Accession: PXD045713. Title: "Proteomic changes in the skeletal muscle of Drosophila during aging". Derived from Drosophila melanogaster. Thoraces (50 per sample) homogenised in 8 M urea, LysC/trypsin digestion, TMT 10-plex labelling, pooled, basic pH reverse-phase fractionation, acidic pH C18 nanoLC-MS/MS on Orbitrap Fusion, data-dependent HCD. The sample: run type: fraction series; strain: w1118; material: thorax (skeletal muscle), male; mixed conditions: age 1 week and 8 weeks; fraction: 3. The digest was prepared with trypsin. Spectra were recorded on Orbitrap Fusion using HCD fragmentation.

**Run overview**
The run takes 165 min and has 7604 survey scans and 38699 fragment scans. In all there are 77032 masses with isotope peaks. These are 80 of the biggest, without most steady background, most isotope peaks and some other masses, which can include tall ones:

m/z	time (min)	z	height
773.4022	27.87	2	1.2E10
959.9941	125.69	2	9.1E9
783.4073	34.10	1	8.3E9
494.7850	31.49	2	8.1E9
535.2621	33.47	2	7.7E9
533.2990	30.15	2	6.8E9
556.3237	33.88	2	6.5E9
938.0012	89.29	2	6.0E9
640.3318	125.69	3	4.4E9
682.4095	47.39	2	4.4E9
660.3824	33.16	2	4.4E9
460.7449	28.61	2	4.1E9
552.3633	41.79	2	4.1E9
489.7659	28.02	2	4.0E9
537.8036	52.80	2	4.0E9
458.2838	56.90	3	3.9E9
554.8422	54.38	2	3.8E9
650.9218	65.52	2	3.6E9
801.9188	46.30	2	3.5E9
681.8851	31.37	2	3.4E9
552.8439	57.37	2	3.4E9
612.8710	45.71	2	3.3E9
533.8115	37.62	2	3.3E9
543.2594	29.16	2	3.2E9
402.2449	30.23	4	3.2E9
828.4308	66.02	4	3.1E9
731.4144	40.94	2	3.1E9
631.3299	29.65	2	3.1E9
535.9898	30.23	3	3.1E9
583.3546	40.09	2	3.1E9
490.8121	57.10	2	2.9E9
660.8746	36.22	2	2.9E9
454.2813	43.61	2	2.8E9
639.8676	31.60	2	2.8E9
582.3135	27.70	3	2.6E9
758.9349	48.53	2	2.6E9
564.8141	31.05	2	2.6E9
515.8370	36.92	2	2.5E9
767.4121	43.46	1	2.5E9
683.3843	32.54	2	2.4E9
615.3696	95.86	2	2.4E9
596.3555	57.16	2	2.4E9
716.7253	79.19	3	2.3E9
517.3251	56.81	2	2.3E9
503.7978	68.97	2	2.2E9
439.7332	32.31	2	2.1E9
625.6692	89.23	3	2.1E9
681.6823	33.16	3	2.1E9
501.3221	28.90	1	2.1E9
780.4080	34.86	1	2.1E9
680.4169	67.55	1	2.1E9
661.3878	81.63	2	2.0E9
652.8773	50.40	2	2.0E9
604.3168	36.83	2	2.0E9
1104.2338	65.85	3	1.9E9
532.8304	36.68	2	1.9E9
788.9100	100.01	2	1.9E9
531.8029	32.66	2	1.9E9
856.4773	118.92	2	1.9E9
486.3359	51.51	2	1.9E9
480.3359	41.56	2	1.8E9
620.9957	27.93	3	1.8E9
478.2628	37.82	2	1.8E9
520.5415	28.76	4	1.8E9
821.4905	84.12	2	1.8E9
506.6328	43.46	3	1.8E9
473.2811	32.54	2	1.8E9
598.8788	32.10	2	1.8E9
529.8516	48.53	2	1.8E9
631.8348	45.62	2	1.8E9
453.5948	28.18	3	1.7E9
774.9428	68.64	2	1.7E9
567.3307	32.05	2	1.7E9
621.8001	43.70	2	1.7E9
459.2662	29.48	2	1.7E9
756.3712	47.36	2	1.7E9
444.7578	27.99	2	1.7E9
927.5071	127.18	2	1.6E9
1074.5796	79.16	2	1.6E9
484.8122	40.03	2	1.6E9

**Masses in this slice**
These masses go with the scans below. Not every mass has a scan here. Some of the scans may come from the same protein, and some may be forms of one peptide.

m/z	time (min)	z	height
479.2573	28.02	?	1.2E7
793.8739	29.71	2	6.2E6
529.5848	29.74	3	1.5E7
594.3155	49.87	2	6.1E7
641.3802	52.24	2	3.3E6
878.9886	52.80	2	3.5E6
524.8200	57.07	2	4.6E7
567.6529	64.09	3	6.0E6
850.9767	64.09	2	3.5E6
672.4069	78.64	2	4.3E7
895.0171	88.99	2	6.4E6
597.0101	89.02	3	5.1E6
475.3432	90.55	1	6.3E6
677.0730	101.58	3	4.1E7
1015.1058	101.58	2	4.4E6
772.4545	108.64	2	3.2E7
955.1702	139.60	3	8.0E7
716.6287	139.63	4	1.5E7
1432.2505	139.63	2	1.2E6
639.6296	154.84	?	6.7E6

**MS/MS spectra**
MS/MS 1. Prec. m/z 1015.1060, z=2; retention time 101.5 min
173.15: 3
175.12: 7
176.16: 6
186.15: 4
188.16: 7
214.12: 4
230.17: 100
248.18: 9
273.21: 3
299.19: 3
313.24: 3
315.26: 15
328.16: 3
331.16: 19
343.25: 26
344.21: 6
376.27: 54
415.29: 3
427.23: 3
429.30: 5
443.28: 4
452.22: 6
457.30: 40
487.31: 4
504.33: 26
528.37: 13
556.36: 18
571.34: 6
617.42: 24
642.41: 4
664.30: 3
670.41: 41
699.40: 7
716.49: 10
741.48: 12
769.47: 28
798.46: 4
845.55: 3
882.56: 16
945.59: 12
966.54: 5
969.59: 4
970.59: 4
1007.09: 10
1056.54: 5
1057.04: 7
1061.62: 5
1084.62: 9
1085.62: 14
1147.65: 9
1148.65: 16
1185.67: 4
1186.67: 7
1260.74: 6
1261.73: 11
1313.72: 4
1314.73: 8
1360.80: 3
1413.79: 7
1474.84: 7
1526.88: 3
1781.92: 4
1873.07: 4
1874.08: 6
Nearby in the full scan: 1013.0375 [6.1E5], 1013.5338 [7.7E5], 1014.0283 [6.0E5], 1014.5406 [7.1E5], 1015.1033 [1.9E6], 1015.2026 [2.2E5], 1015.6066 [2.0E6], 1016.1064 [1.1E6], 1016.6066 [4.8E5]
Likeliest peptide: (tmt)-LNVNVISDTQVLQK(tmt) - 99%
Explained peaks: 214.12 is internal-NV, 230.17 is tag ion, 315.26 is a1, 328.16 is internal-NVN, 343.25 is b1, 376.27 is y1, 427.23 is internal-NVNV, 429.30 is a2, 457.30 is b2, 487.31 is y2-NH3, 504.33 is y2, 528.37 is a3, 556.36 is b3, 617.42 is y3, 642.41 is a4, 670.41 is b4, 716.49 is y4, 741.48 is a5, 769.47 is b5, 882.56 is b6, 945.59 is y6, 969.59 is b7, 970.59 is b7 isotope, 1084.62 is b8, 1147.65 is y8, 1185.67 is b9, 1260.74 is y9, 1313.72 is b10

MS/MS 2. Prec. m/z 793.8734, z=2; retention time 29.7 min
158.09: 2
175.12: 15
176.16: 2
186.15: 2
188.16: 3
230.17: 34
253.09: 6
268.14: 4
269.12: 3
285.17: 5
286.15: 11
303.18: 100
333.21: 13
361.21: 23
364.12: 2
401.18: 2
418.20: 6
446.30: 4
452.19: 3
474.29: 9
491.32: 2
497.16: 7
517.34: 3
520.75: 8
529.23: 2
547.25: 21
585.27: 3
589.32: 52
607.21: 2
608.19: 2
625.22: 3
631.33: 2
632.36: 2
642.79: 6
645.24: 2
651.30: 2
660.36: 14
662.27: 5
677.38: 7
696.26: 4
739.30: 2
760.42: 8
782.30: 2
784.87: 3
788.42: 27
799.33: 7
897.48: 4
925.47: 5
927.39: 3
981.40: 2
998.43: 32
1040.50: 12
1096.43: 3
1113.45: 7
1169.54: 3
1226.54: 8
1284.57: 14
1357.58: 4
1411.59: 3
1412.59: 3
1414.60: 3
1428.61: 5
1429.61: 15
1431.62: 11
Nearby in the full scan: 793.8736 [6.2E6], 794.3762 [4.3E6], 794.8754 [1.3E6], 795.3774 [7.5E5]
Likeliest peptide: (tmt)-MLDAQHDEDQR - 99%
Explained peaks: 158.09 is y1-NH3, 175.12 is y1, 230.17 is tag ion, 253.09 is internal-HD, 285.17 is y2-H2O, 286.15 is y2-NH3, 303.18 is y2, 333.21 is a1, 361.21 is b1, 401.18 is y3-NH3, 418.20 is y3, 446.30 is a2, 452.19 is internal-DAQH, 474.29 is b2, 497.16 is internal-HDED, 520.75 is b7²⁺, 529.23 is y4-H2O, 547.25 is y4, 585.27 is b8²⁺, 589.32 is b3, 632.36 is a4, 642.79 is b9²⁺, 645.24 is y5-NH3, 660.36 is b4, 662.27 is y5, 760.42 is a5, 782.30 is y6-NH3, 784.87 is p-H2O²⁺, 788.42 is b5, 799.33 is y6, 897.48 is a6, 925.47 is b6, 927.39 is y7, 981.40 is y8-NH3, 998.43 is y8, 1040.50 is b7, 1096.43 is y9-NH3, 1113.45 is y9, 1169.54 is b8, 1226.54 is y10, 1284.57 is b9

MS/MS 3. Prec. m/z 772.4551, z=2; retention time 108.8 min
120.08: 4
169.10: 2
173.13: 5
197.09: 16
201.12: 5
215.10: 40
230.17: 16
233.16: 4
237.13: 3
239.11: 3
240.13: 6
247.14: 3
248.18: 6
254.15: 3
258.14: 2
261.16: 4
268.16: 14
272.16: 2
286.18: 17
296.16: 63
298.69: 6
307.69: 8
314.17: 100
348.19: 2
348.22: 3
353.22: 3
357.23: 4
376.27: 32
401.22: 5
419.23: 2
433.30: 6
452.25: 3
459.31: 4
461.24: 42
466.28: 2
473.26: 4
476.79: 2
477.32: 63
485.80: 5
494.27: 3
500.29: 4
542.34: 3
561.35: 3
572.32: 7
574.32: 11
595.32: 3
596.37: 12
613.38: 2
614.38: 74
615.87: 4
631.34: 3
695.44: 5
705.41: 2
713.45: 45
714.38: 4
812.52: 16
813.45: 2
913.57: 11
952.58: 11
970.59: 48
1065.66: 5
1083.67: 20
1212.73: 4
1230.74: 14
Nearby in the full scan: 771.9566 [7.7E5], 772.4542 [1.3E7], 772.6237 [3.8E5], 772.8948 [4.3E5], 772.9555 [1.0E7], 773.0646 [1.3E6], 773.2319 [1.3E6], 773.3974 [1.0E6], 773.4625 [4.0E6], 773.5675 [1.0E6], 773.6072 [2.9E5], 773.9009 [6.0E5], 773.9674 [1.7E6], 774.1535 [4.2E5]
Likeliest peptide: (ac)-ATVFLGTVVHTK(tmt) - 99%
Explained peaks: 120.08 is Imm-F, 173.13 is internal-TV-CO, 197.09 is b2-H2O, 201.12 is internal-TV, 215.10 is b2, 230.17 is tag ion, 233.16 is internal-FL-CO, 237.13 is internal-VH, 239.11 is internal-HT, 240.13 is internal-GTV-H2O, 247.14 is internal-VF, 254.15 is internal-LGT-H2O, 258.14 is internal-GTV, 261.16 is internal-FL, 272.16 is internal-LGT, 286.18 is a3, 296.16 is b3-H2O, 314.17 is b3, 348.19 is internal-TVF, 376.27 is y1, 419.23 is internal-FLGT, 459.31 is y2-H2O, 461.24 is b4, 476.79 is y7-H2O²⁺, 477.32 is y2, 485.80 is y7²⁺, 542.34 is y8²⁺, 574.32 is b5, 596.37 is y3-H2O, 614.38 is y3, 615.87 is y9²⁺, 631.34 is b6, 695.44 is y4-H2O, 713.45 is y4, 714.38 is b7-H2O, 812.52 is y5, 813.45 is b8-H2O, 913.57 is y6, 952.58 is y7-H2O, 970.59 is y7, 1065.66 is y8-H2O, 1083.67 is y8, 1212.73 is y9-H2O, 1230.74 is y9

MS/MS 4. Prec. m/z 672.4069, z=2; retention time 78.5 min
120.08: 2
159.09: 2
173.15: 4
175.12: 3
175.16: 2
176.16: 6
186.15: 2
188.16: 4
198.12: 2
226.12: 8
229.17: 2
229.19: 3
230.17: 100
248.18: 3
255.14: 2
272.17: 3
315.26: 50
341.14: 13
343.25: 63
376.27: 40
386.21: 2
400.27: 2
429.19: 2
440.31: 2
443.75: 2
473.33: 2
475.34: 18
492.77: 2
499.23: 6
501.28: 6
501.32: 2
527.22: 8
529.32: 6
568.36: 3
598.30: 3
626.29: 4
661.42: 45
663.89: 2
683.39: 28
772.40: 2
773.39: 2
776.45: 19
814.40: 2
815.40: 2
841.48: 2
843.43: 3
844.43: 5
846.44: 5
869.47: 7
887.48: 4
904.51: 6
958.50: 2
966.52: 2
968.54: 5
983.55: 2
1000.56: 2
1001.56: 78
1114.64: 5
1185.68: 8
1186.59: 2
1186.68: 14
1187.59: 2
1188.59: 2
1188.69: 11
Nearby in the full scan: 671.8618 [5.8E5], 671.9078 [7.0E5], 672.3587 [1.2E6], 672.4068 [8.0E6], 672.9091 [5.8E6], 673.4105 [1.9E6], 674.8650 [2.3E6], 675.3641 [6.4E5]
Likeliest peptide: (tmt)-LPQDWVK(tmt) - 99%
Explained peaks: 159.09 is Imm-W, 198.12 is internal-PQ-CO, 226.12 is internal-PQ, 230.17 is tag ion, 315.26 is a1, 341.14 is internal-PQD, 343.25 is b1, 376.27 is y1, 440.31 is b2, 443.75 is y5-H2O²⁺, 475.34 is y2, 492.77 is y6-NH3²⁺, 501.28 is y6²⁺, 527.22 is internal-PQDW, 568.36 is b3, 626.29 is internal-PQDWV, 661.42 is y3, 663.89 is p-NH3²⁺, 683.39 is b4, 776.45 is y4, 841.48 is a5, 869.47 is b5, 887.48 is y5-NH3, 904.51 is y5, 968.54 is b6, 983.55 is y6-H2O, 1001.56 is y6

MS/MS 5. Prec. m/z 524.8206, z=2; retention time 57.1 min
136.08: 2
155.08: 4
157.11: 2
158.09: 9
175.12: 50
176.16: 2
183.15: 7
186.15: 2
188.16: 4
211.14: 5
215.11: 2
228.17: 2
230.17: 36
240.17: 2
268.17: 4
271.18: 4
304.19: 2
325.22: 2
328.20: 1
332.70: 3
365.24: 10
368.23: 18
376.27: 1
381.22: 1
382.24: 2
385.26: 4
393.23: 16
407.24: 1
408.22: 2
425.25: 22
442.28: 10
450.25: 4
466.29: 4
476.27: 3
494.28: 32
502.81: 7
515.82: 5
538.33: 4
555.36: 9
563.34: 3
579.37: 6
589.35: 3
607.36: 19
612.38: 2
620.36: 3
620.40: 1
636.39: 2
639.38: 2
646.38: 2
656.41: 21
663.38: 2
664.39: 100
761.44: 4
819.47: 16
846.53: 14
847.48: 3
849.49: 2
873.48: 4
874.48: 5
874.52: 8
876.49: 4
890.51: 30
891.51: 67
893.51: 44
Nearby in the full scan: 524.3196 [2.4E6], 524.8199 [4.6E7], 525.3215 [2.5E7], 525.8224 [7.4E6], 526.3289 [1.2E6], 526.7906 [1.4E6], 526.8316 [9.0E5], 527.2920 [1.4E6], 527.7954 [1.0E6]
Likeliest peptide: (tmt)-YTLGPLR - 99%
Explained peaks: 136.08 is Imm-Y, 155.08 is internal-GP, 157.11 is y1-H2O, 158.09 is y1-NH3, 175.12 is y1, 183.15 is internal-PL-CO, 211.14 is internal-PL, 230.17 is tag ion, 268.17 is internal-LGP, 271.18 is y2-NH3, 365.24 is a1, 368.23 is y3-NH3, 385.26 is y3, 393.23 is b1, 425.25 is y4-NH3, 442.28 is y4, 466.29 is a2, 476.27 is b2-H2O, 494.28 is b2, 515.82 is p-H2O²⁺, 538.33 is y5-NH3, 555.36 is y5, 579.37 is a3, 589.35 is b3-H2O, 607.36 is b3, 636.39 is a4, 639.38 is y6-NH3, 646.38 is b4-H2O, 656.41 is y6, 664.39 is b4, 761.44 is b5, 846.53 is a6, 874.52 is b6

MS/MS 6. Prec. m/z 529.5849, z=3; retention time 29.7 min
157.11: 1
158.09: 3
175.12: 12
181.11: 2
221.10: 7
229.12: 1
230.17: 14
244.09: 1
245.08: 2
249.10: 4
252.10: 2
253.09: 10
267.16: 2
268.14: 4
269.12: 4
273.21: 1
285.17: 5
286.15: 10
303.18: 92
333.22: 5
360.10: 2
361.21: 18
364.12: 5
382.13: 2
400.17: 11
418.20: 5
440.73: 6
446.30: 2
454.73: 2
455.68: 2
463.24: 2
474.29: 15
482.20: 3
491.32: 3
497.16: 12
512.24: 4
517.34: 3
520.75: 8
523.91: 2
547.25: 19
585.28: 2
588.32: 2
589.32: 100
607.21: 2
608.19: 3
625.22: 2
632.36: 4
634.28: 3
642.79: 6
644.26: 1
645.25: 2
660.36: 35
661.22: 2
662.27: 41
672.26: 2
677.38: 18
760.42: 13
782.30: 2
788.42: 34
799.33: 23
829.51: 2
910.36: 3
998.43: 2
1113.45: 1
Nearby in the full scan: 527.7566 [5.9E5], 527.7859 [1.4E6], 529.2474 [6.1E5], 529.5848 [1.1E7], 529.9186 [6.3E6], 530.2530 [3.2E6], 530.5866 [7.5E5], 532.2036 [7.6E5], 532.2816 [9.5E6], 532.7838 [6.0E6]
The same neutral mass as scan 2, in a different charge state and at about the same time. Shared peaks include scan 2's y1, y2, y3, y4, y5, y6, y8 and y9.
Likeliest peptide: (tmt)-MLDAQHDEDQR - 99%
Explained peaks: 157.11 is y1-H2O, 158.09 is y1-NH3, 175.12 is y1, 229.12 is internal-LD, 230.17 is tag ion, 244.09 is internal-DQ, 245.08 is internal-DE, 253.09 is internal-HD, 285.17 is y2-H2O, 286.15 is y2-NH3, 303.18 is y2, 333.22 is a1, 360.10 is internal-DED, 361.21 is b1, 364.12 is internal-HDE-H2O, 382.13 is internal-HDE, 400.17 is y6²⁺, 418.20 is y3, 446.30 is a2, 454.73 is b6-NH3²⁺, 455.68 is y7-NH3²⁺, 463.24 is b6²⁺, 474.29 is b2, 497.16 is internal-HDED, 512.24 is b7-NH3²⁺, 520.75 is b7²⁺, 523.91 is p-NH3³⁺, 547.25 is y4, 585.28 is b8²⁺, 589.32 is b3, 632.36 is a4, 634.28 is b9-NH3²⁺, 642.79 is b9²⁺, 644.26 is y5-H2O, 645.25 is y5-NH3, 660.36 is b4, 662.27 is y5, 760.42 is a5, 782.30 is y6-NH3, 788.42 is b5, 799.33 is y6, 910.36 is y7-NH3, 998.43 is y8, 1113.45 is y9

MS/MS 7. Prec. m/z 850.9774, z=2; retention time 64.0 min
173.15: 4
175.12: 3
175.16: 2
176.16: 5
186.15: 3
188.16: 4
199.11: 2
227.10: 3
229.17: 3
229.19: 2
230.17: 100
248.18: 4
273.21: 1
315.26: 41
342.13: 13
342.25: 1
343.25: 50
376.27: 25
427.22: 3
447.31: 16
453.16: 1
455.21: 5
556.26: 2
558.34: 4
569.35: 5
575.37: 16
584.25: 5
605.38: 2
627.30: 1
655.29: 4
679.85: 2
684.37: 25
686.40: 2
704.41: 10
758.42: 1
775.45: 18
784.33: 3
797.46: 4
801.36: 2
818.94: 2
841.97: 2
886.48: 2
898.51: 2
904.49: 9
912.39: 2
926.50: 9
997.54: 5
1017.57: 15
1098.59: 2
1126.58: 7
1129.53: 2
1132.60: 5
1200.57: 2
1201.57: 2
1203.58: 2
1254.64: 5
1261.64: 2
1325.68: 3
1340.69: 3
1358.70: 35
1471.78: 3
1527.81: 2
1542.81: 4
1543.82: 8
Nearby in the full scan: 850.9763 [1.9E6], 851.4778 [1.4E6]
Likeliest peptide: (tmt)-LPEDLEAEQAK(tmt) - 99%
Explained peaks: 199.11 is internal-PE-CO, 227.10 is internal-PE, 230.17 is tag ion, 315.26 is a1, 342.13 is internal-PED, 343.25 is b1, 376.27 is y1, 447.31 is y2, 455.21 is internal-PEDL, 558.34 is y3-NH3, 569.35 is b3, 575.37 is y3, 584.25 is internal-PEDLE, 655.29 is internal-PEDLEA, 679.85 is y10²⁺, 684.37 is b4, 686.40 is y4-H2O, 704.41 is y4, 758.42 is y5-NH3, 775.45 is y5, 797.46 is b5, 841.97 is p-H2O²⁺, 886.48 is y6-H2O, 898.51 is a6, 904.49 is y6, 926.50 is b6, 997.54 is b7, 1017.57 is y7, 1098.59 is a8, 1126.58 is b8, 1132.60 is y8, 1254.64 is b9, 1261.64 is y9, 1325.68 is b10, 1340.69 is y10-H2O, 1358.70 is y10

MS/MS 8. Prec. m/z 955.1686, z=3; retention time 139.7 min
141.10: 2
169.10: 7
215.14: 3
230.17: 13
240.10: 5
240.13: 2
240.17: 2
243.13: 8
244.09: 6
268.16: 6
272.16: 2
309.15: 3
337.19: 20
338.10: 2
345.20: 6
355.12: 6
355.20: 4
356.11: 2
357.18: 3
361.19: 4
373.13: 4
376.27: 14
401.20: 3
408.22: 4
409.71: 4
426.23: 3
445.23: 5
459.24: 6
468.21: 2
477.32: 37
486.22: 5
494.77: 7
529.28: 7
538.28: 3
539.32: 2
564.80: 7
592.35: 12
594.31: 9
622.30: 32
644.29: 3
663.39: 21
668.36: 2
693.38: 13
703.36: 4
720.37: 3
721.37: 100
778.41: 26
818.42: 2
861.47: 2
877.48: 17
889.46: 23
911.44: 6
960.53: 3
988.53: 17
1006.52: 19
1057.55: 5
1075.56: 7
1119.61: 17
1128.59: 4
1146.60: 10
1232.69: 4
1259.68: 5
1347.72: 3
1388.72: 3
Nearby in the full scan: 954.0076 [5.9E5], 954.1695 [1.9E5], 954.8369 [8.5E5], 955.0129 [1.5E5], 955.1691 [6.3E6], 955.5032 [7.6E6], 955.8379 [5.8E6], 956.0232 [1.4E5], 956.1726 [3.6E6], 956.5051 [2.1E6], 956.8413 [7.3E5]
Likeliest peptide: (tmt)-DNYVPAVSALEQDIIEVDADTK(tmt) - 99%
Explained peaks: 141.10 is internal-PA-CO, 169.10 is internal-PA, 215.14 is internal-LE-CO, 230.17 is tag ion, 243.13 is internal-LE, 244.09 is internal-QD, 268.16 is internal-VPA, 272.16 is internal-SAL, 345.20 is b1, 355.12 is internal-EQD-H2O, 355.20 is internal-PAVS, 357.18 is internal-QDI, 373.13 is internal-EQD, 376.27 is y1, 401.20 is internal-SALE, 426.23 is internal-PAVSA, 459.24 is b2, 477.32 is y2, 486.22 is internal-LEQD, 539.32 is internal-PAVSAL, 592.35 is y3, 594.31 is a3, 622.30 is b3, 663.39 is y4, 693.38 is a4, 703.36 is b4-H2O, 721.37 is b4, 778.41 is y5, 818.42 is b5, 861.47 is a6, 877.48 is y6, 889.46 is b6, 960.53 is a7, 988.53 is b7, 1006.52 is y7, 1057.55 is b8-H2O, 1075.56 is b8, 1119.61 is y8, 1128.59 is b9-H2O, 1146.60 is b9, 1232.69 is y9, 1259.68 is b10, 1347.72 is y10, 1388.72 is b11

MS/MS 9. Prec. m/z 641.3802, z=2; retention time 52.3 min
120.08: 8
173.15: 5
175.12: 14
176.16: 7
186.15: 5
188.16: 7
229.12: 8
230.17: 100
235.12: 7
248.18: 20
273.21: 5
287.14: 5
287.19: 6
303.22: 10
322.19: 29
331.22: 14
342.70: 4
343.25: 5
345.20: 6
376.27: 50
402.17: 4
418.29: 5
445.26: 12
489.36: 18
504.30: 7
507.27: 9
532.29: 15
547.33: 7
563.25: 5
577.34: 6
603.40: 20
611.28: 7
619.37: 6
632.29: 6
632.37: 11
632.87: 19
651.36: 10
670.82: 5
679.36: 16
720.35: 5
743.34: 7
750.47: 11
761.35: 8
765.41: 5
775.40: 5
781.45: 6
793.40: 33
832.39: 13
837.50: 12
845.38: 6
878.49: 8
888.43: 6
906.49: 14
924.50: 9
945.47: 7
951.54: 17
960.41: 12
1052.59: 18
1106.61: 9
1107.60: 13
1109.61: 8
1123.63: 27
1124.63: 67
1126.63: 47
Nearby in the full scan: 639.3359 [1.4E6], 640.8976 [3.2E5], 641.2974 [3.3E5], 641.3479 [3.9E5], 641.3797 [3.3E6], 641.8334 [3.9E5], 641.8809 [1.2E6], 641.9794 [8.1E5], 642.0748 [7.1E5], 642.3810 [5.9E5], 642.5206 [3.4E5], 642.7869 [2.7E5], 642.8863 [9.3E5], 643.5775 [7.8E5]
Likeliest peptide: (tmt)-TNSFNLK(tmt) - 99%
Explained peaks: 120.08 is Imm-F, 230.17 is tag ion, 303.22 is a1, 331.22 is b1, 376.27 is y1, 445.26 is b2, 489.36 is y2, 504.30 is a3, 532.29 is b3, 603.40 is y3, 632.37 is p-H2O²⁺, 632.87 is p-NH3²⁺, 651.36 is a4, 679.36 is b4, 750.47 is y4, 765.41 is a5, 793.40 is b5, 837.50 is y5, 878.49 is a6, 906.49 is b6, 951.54 is y6

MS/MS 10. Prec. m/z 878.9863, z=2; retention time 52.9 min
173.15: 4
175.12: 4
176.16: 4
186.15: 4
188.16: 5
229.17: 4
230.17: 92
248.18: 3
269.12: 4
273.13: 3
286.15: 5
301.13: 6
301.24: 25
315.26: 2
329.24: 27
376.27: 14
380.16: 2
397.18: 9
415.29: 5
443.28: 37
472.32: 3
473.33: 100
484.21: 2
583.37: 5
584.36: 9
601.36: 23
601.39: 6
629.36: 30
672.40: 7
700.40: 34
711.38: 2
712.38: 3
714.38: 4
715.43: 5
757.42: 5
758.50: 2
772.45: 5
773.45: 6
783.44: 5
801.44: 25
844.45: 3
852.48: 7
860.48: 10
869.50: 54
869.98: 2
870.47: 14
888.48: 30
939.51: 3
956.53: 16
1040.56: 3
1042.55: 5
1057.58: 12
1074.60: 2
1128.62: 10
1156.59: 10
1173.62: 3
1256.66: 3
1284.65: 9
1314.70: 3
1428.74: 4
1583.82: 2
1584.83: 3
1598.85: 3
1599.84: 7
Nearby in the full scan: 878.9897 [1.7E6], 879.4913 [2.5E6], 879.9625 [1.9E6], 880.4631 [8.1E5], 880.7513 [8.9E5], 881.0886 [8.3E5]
Likeliest peptide: (tmt)-VNWATSPGNQPK(tmt) - 99%
Explained peaks: 230.17 is tag ion, 269.12 is internal-PGN, 273.13 is internal-NW-CO, 301.13 is internal-NW, 301.24 is a1, 329.24 is b1, 376.27 is y1, 397.18 is internal-PGNQ, 415.29 is a2, 443.28 is b2, 473.33 is y2, 583.37 is y3-H2O, 584.36 is y3-NH3, 601.36 is a3, 601.39 is y3, 629.36 is b3, 672.40 is a4, 700.40 is b4, 715.43 is y4, 772.45 is y5, 773.45 is a5, 783.44 is b5-H2O, 801.44 is b5, 852.48 is y6-NH3, 860.48 is a6, 869.50 is y6, 869.98 is p-H2O²⁺, 870.47 is p-NH3²⁺, 888.48 is b6, 939.51 is y7-NH3, 956.53 is y7, 1040.56 is y8-NH3, 1042.55 is b8, 1057.58 is y8, 1128.62 is y9, 1156.59 is b9, 1256.66 is a10, 1284.65 is b10, 1314.70 is y10, 1428.74 is y11

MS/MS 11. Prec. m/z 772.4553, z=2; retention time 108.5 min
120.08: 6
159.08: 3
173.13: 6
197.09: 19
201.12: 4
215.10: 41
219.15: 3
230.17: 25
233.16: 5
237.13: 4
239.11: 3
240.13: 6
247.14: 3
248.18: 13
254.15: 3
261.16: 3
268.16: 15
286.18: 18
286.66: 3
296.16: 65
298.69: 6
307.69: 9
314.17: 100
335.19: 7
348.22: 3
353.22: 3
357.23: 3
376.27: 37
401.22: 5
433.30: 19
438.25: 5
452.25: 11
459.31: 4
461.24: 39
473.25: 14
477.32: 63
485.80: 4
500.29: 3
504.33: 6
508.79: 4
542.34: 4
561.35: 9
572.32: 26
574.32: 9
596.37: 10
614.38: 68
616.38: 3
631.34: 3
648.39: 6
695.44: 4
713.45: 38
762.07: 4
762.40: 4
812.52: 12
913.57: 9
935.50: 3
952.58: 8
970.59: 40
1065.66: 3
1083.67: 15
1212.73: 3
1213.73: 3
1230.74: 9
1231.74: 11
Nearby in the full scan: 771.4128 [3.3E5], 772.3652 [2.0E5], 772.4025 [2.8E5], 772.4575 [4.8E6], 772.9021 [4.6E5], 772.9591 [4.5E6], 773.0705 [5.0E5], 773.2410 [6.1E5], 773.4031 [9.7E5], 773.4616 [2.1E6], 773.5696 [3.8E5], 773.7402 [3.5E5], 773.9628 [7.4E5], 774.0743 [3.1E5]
The same precursor as scan 3 and at about the same time. The peaks in common include scan 3's y4, y5, y6, y7, y7²⁺, y8, y8²⁺ and y9.
Likeliest peptide: (ac)-ATVFLGTVVHTK(tmt) - 99%
Explained peaks: 120.08 is Imm-F, 159.08 is internal-GT, 173.13 is internal-TV-CO, 197.09 is b2-H2O, 201.12 is internal-TV, 215.10 is b2, 219.15 is internal-VF-CO, 230.17 is tag ion, 233.16 is internal-FL-CO, 237.13 is internal-VH, 239.11 is internal-HT, 247.14 is internal-VF, 261.16 is internal-FL, 286.18 is a3, 296.16 is b3-H2O, 314.17 is b3, 376.27 is y1, 459.31 is y2-H2O, 461.24 is b4, 477.32 is y2, 485.80 is y7²⁺, 542.34 is y8²⁺, 574.32 is b5, 596.37 is y3-H2O, 614.38 is y3, 631.34 is b6, 695.44 is y4-H2O, 713.45 is y4, 812.52 is y5, 913.57 is y6, 952.58 is y7-H2O, 970.59 is y7, 1065.66 is y8-H2O, 1083.67 is y8, 1212.73 is y9-H2O, 1213.73 is y9-H2O isotope, 1230.74 is y9, 1231.74 is y9 isotope

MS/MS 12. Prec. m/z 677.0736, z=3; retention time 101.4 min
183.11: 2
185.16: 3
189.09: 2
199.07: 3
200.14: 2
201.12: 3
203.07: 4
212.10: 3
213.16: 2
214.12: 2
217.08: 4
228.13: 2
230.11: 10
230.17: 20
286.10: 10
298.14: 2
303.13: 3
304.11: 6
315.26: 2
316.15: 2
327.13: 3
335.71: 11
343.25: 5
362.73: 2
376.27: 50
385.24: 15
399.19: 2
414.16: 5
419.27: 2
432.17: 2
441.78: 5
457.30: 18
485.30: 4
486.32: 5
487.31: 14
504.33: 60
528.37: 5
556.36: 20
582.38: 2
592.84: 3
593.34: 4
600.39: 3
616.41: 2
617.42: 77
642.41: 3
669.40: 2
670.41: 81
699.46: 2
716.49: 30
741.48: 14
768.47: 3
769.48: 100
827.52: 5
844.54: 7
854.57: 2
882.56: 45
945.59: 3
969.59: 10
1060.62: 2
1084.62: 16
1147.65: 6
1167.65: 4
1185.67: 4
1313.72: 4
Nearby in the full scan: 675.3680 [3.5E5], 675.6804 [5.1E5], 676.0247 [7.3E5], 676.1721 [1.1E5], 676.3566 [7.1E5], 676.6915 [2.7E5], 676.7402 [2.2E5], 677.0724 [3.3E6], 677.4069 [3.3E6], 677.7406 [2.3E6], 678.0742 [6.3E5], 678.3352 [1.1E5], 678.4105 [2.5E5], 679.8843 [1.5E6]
Same neutral mass as scan 1, at another charge and at about the same time. Recurring here: that scan's b9, b10, y1, y2, y3, y4, y6 and y8.
Likeliest peptide: (tmt)-LNVNVISDTQVLQK(tmt) - 99%
Explained peaks: 183.11 is internal-IS-H2O, 185.16 is internal-VI-CO, 189.09 is internal-DT-CO, 199.07 is internal-DT-H2O, 200.14 is internal-QV-CO, 201.12 is internal-IS, 203.07 is internal-SD, 212.10 is internal-TQ-H2O, 213.16 is internal-VI, 214.12 is internal-NV, 217.08 is internal-DT, 228.13 is internal-QV, 230.11 is internal-TQ, 230.17 is tag ion, 286.10 is internal-SDT-H2O, 298.14 is internal-ISD-H2O, 304.11 is internal-SDT, 315.26 is a1, 316.15 is internal-ISD, 343.25 is b1, 376.27 is y1, 432.17 is internal-SDTQ, 457.30 is b2, 486.32 is y2-H2O, 487.31 is y2-NH3, 504.33 is y2, 528.37 is a3, 556.36 is b3, 600.39 is y3-NH3, 617.42 is y3, 642.41 is a4, 670.41 is b4, 699.46 is y4-NH3, 716.49 is y4, 741.48 is a5, 769.48 is b5, 827.52 is y5-NH3, 844.54 is y5, 854.57 is a6, 882.56 is b6, 945.59 is y6, 969.59 is b7, 1060.62 is y7, 1084.62 is b8, 1147.65 is y8, 1167.65 is b9-H2O, 1185.67 is b9, 1313.72 is b10

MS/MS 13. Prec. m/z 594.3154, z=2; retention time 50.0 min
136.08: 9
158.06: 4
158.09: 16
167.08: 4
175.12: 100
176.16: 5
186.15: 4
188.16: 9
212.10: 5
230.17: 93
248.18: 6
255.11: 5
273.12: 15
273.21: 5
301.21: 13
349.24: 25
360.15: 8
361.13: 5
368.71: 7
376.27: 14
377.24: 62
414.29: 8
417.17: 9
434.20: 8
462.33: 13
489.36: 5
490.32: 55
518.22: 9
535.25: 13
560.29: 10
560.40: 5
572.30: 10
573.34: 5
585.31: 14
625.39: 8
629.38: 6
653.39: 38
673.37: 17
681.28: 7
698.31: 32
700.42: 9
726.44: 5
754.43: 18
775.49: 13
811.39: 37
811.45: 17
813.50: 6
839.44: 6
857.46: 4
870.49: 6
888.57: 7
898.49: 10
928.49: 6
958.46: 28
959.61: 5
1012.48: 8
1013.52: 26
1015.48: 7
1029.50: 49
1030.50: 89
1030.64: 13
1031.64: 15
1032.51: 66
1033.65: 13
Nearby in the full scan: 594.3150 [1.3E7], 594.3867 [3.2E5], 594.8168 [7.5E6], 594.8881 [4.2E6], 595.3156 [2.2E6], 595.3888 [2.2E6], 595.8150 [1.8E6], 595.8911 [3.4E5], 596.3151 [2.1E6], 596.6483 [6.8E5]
Likeliest peptide: (tmt)-FIYTGSDR - 99%
Explained peaks: 136.08 is Imm-Y, 158.09 is y1-NH3, 175.12 is y1, 230.17 is tag ion, 273.12 is y2-NH3, 349.24 is a1, 360.15 is y3-NH3, 361.13 is internal-TGSD, 377.24 is b1, 417.17 is y4-NH3, 434.20 is y4, 462.33 is a2, 490.32 is b2, 518.22 is y5-NH3, 535.25 is y5, 585.31 is p-H2O²⁺, 625.39 is a3, 653.39 is b3, 681.28 is y6-NH3, 698.31 is y6, 726.44 is a4, 754.43 is b4, 811.39 is y7, 811.45 is b5, 870.49 is a6, 898.49 is b6, 1013.52 is b7

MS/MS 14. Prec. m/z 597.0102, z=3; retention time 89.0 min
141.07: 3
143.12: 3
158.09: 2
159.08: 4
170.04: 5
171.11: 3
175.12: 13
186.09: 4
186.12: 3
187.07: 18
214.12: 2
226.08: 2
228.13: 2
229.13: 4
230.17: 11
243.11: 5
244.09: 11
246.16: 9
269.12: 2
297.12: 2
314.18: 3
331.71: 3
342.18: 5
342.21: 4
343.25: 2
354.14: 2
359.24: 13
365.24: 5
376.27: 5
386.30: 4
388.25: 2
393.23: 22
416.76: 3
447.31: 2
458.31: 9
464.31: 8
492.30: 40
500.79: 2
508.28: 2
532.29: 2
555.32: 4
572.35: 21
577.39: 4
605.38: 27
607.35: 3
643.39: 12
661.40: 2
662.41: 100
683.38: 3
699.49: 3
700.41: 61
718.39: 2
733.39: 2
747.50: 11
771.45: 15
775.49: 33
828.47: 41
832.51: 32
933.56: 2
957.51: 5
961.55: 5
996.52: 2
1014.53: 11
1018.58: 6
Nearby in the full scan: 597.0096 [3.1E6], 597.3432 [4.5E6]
Likeliest peptide: (tmt)-YVIGLGEGAGANVLAR - 99%
Explained peaks: 143.12 is internal-IG-CO, 158.09 is y1-NH3, 159.08 is internal-GE-CO, 171.11 is internal-IG, 175.12 is y1, 186.09 is internal-AN, 186.12 is internal-NV-CO, 187.07 is internal-GE, 214.12 is internal-NV, 226.08 is internal-GEG-H2O, 228.13 is internal-GLG, 229.13 is y2-NH3, 230.17 is tag ion, 243.11 is internal-GAN, 244.09 is internal-GEG, 246.16 is y2, 342.18 is internal-GANV, 342.21 is y3-NH3, 359.24 is y3, 365.24 is a1, 393.23 is b1, 458.31 is y4, 464.31 is a2, 492.30 is b2, 555.32 is y5-NH3, 572.35 is y5, 577.39 is a3, 605.38 is b3, 643.39 is y6, 662.41 is b4, 683.38 is y7-NH3, 700.41 is y7, 747.50 is a5, 771.45 is y8, 775.49 is b5, 828.47 is y9, 832.51 is b6, 933.56 is a7, 957.51 is y10, 961.55 is b7, 996.52 is y11-H2O, 1014.53 is y11, 1018.58 is b8

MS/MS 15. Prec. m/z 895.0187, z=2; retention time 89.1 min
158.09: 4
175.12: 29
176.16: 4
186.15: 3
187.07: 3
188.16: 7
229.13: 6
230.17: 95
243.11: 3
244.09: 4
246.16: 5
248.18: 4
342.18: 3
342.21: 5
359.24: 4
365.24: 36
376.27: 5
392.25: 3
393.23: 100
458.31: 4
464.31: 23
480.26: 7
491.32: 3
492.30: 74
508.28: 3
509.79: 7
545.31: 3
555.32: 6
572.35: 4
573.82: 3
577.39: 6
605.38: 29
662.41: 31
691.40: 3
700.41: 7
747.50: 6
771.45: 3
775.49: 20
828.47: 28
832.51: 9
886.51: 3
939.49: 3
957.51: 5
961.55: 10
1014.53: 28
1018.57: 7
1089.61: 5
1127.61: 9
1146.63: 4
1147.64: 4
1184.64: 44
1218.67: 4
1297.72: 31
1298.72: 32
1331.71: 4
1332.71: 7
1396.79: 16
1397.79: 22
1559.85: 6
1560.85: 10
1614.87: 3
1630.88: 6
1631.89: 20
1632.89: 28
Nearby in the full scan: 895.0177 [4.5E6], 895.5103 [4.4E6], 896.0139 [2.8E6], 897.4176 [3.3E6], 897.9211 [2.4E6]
Same neutral mass as scan 14, in a different charge state and at about the same time. The peaks in common include scan 14's y3, y4, y5, y7, y8, y9, y10 and y11.
Likeliest peptide: (tmt)-YVIGLGEGAGANVLAR - 90%
Explained peaks: 158.09 is y1-NH3, 175.12 is y1, 187.07 is internal-GE, 229.13 is y2-NH3, 230.17 is tag ion, 243.11 is internal-GAN, 244.09 is internal-GEG, 246.16 is y2, 342.18 is internal-GANV, 342.21 is y3-NH3, 359.24 is y3, 365.24 is a1, 393.23 is b1, 458.31 is y4, 464.31 is a2, 492.30 is b2, 555.32 is y5-NH3, 572.35 is y5, 577.39 is a3, 605.38 is b3, 662.41 is b4, 700.41 is y7, 747.50 is a5, 771.45 is y8, 775.49 is b5, 828.47 is y9, 832.51 is b6, 939.49 is y10-H2O, 957.51 is y10, 961.55 is b7, 1014.53 is y11, 1018.57 is b8, 1089.61 is b9, 1127.61 is y12, 1146.63 is b10, 1147.64 is b10 isotope, 1184.64 is y13, 1297.72 is y14, 1298.72 is y14 isotope, 1331.71 is b12, 1396.79 is y15, 1397.79 is y15 isotope

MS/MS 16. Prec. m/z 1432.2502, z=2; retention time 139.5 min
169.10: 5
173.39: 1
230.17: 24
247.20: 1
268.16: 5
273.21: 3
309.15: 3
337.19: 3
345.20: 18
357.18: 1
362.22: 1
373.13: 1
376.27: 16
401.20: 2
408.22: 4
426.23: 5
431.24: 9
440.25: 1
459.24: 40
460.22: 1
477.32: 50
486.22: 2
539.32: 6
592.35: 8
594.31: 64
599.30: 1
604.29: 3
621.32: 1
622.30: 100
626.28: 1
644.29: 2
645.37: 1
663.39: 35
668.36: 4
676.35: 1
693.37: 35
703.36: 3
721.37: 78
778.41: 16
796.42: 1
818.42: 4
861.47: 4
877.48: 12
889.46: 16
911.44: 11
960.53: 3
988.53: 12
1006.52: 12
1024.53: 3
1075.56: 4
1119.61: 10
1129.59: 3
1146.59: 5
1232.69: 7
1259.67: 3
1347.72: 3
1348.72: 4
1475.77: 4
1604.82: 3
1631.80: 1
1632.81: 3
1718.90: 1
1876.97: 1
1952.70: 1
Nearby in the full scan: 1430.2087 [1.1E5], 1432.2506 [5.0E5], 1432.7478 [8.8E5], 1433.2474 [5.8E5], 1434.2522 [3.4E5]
Same neutral mass as scan 8, at another charge and at about the same time. Recurring here: scan 8's y3, y4, y5, y6, y7, y8, y9 and y10.
Likeliest peptide: (tmt)-DNYVPAVSALEQDIIEVDADTK(tmt) - 99%
Explained peaks: 169.10 is internal-PA, 230.17 is tag ion, 268.16 is internal-VPA, 345.20 is b1, 357.18 is internal-QDI, 373.13 is internal-EQD, 376.27 is y1, 401.20 is internal-SALE, 426.23 is internal-PAVSA, 431.24 is a2, 459.24 is b2, 477.32 is y2, 486.22 is internal-LEQD, 539.32 is internal-PAVSAL, 592.35 is y3, 594.31 is a3, 604.29 is b3-H2O, 622.30 is b3, 645.37 is y4-H2O, 663.39 is y4, 693.37 is a4, 703.36 is b4-H2O, 721.37 is b4, 778.41 is y5, 818.42 is b5, 861.47 is a6, 877.48 is y6, 889.46 is b6, 960.53 is a7, 988.53 is b7, 1006.52 is y7, 1075.56 is b8, 1119.61 is y8, 1146.59 is b9, 1232.69 is y9, 1259.67 is b10, 1347.72 is y10, 1348.72 is y10 isotope, 1475.77 is y11, 1604.82 is y12, 1631.80 is b13

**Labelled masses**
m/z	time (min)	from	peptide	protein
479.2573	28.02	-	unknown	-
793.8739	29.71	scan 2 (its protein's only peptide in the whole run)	(tmt)-MLDAQHDEDQR	betaCOP (rests on one peptide)
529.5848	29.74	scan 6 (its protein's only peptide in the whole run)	(tmt)-MLDAQHDEDQR	betaCOP (rests on one peptide)
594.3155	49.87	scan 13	(tmt)-FIYTGSDR	DhpD
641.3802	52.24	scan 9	(tmt)-TNSFNLK(tmt)	ClC-a
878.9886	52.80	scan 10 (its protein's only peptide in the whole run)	(tmt)-VNWATSPGNQPK(tmt)	Rox8 (rests on one peptide)
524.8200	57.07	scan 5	(tmt)-YTLGPLR	Nrx-IV
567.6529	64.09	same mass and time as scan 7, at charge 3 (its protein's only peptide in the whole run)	(tmt)-LPEDLEAEQAK(tmt)	Mnn1 (rests on one peptide)
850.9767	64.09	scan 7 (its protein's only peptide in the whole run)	(tmt)-LPEDLEAEQAK(tmt)	Mnn1 (rests on one peptide)
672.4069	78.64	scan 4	(tmt)-LPQDWVK(tmt)	Nrx-IV
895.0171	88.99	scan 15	(tmt)-YVIGLGEGAGANVLAR	RH63159p (F2FBA4)
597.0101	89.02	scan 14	(tmt)-YVIGLGEGAGANVLAR	RH63159p (F2FBA4)
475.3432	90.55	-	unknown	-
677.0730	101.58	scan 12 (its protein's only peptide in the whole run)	(tmt)-LNVNVISDTQVLQK(tmt)	Dip-B (rests on one peptide)
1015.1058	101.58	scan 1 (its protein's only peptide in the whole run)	(tmt)-LNVNVISDTQVLQK(tmt)	Dip-B (rests on one peptide)
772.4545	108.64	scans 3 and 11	(ac)-ATVFLGTVVHTK(tmt)	DhpD
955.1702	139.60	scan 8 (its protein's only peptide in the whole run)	(tmt)-DNYVPAVSALEQDIIEVDADTK(tmt)	RpS17 (rests on one peptide)
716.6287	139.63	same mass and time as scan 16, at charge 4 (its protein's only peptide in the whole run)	(tmt)-DNYVPAVSALEQDIIEVDADTK(tmt)	RpS17 (rests on one peptide)
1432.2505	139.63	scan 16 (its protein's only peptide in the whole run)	(tmt)-DNYVPAVSALEQDIIEVDADTK(tmt)	RpS17 (rests on one peptide)
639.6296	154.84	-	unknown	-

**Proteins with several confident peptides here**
- Scans 3, 11 and 13: 2 peptides of Guanine deaminase (DhpD, Q9VMY9). These scans cover residues 2-13 and 424-431 of its 448 residues.
- Scans 4 and 5: 2 peptides of Neurexin-4 (Nrx-IV, Q94887). These scans cover residues 519-525 and 781-787 of its 1284 residues.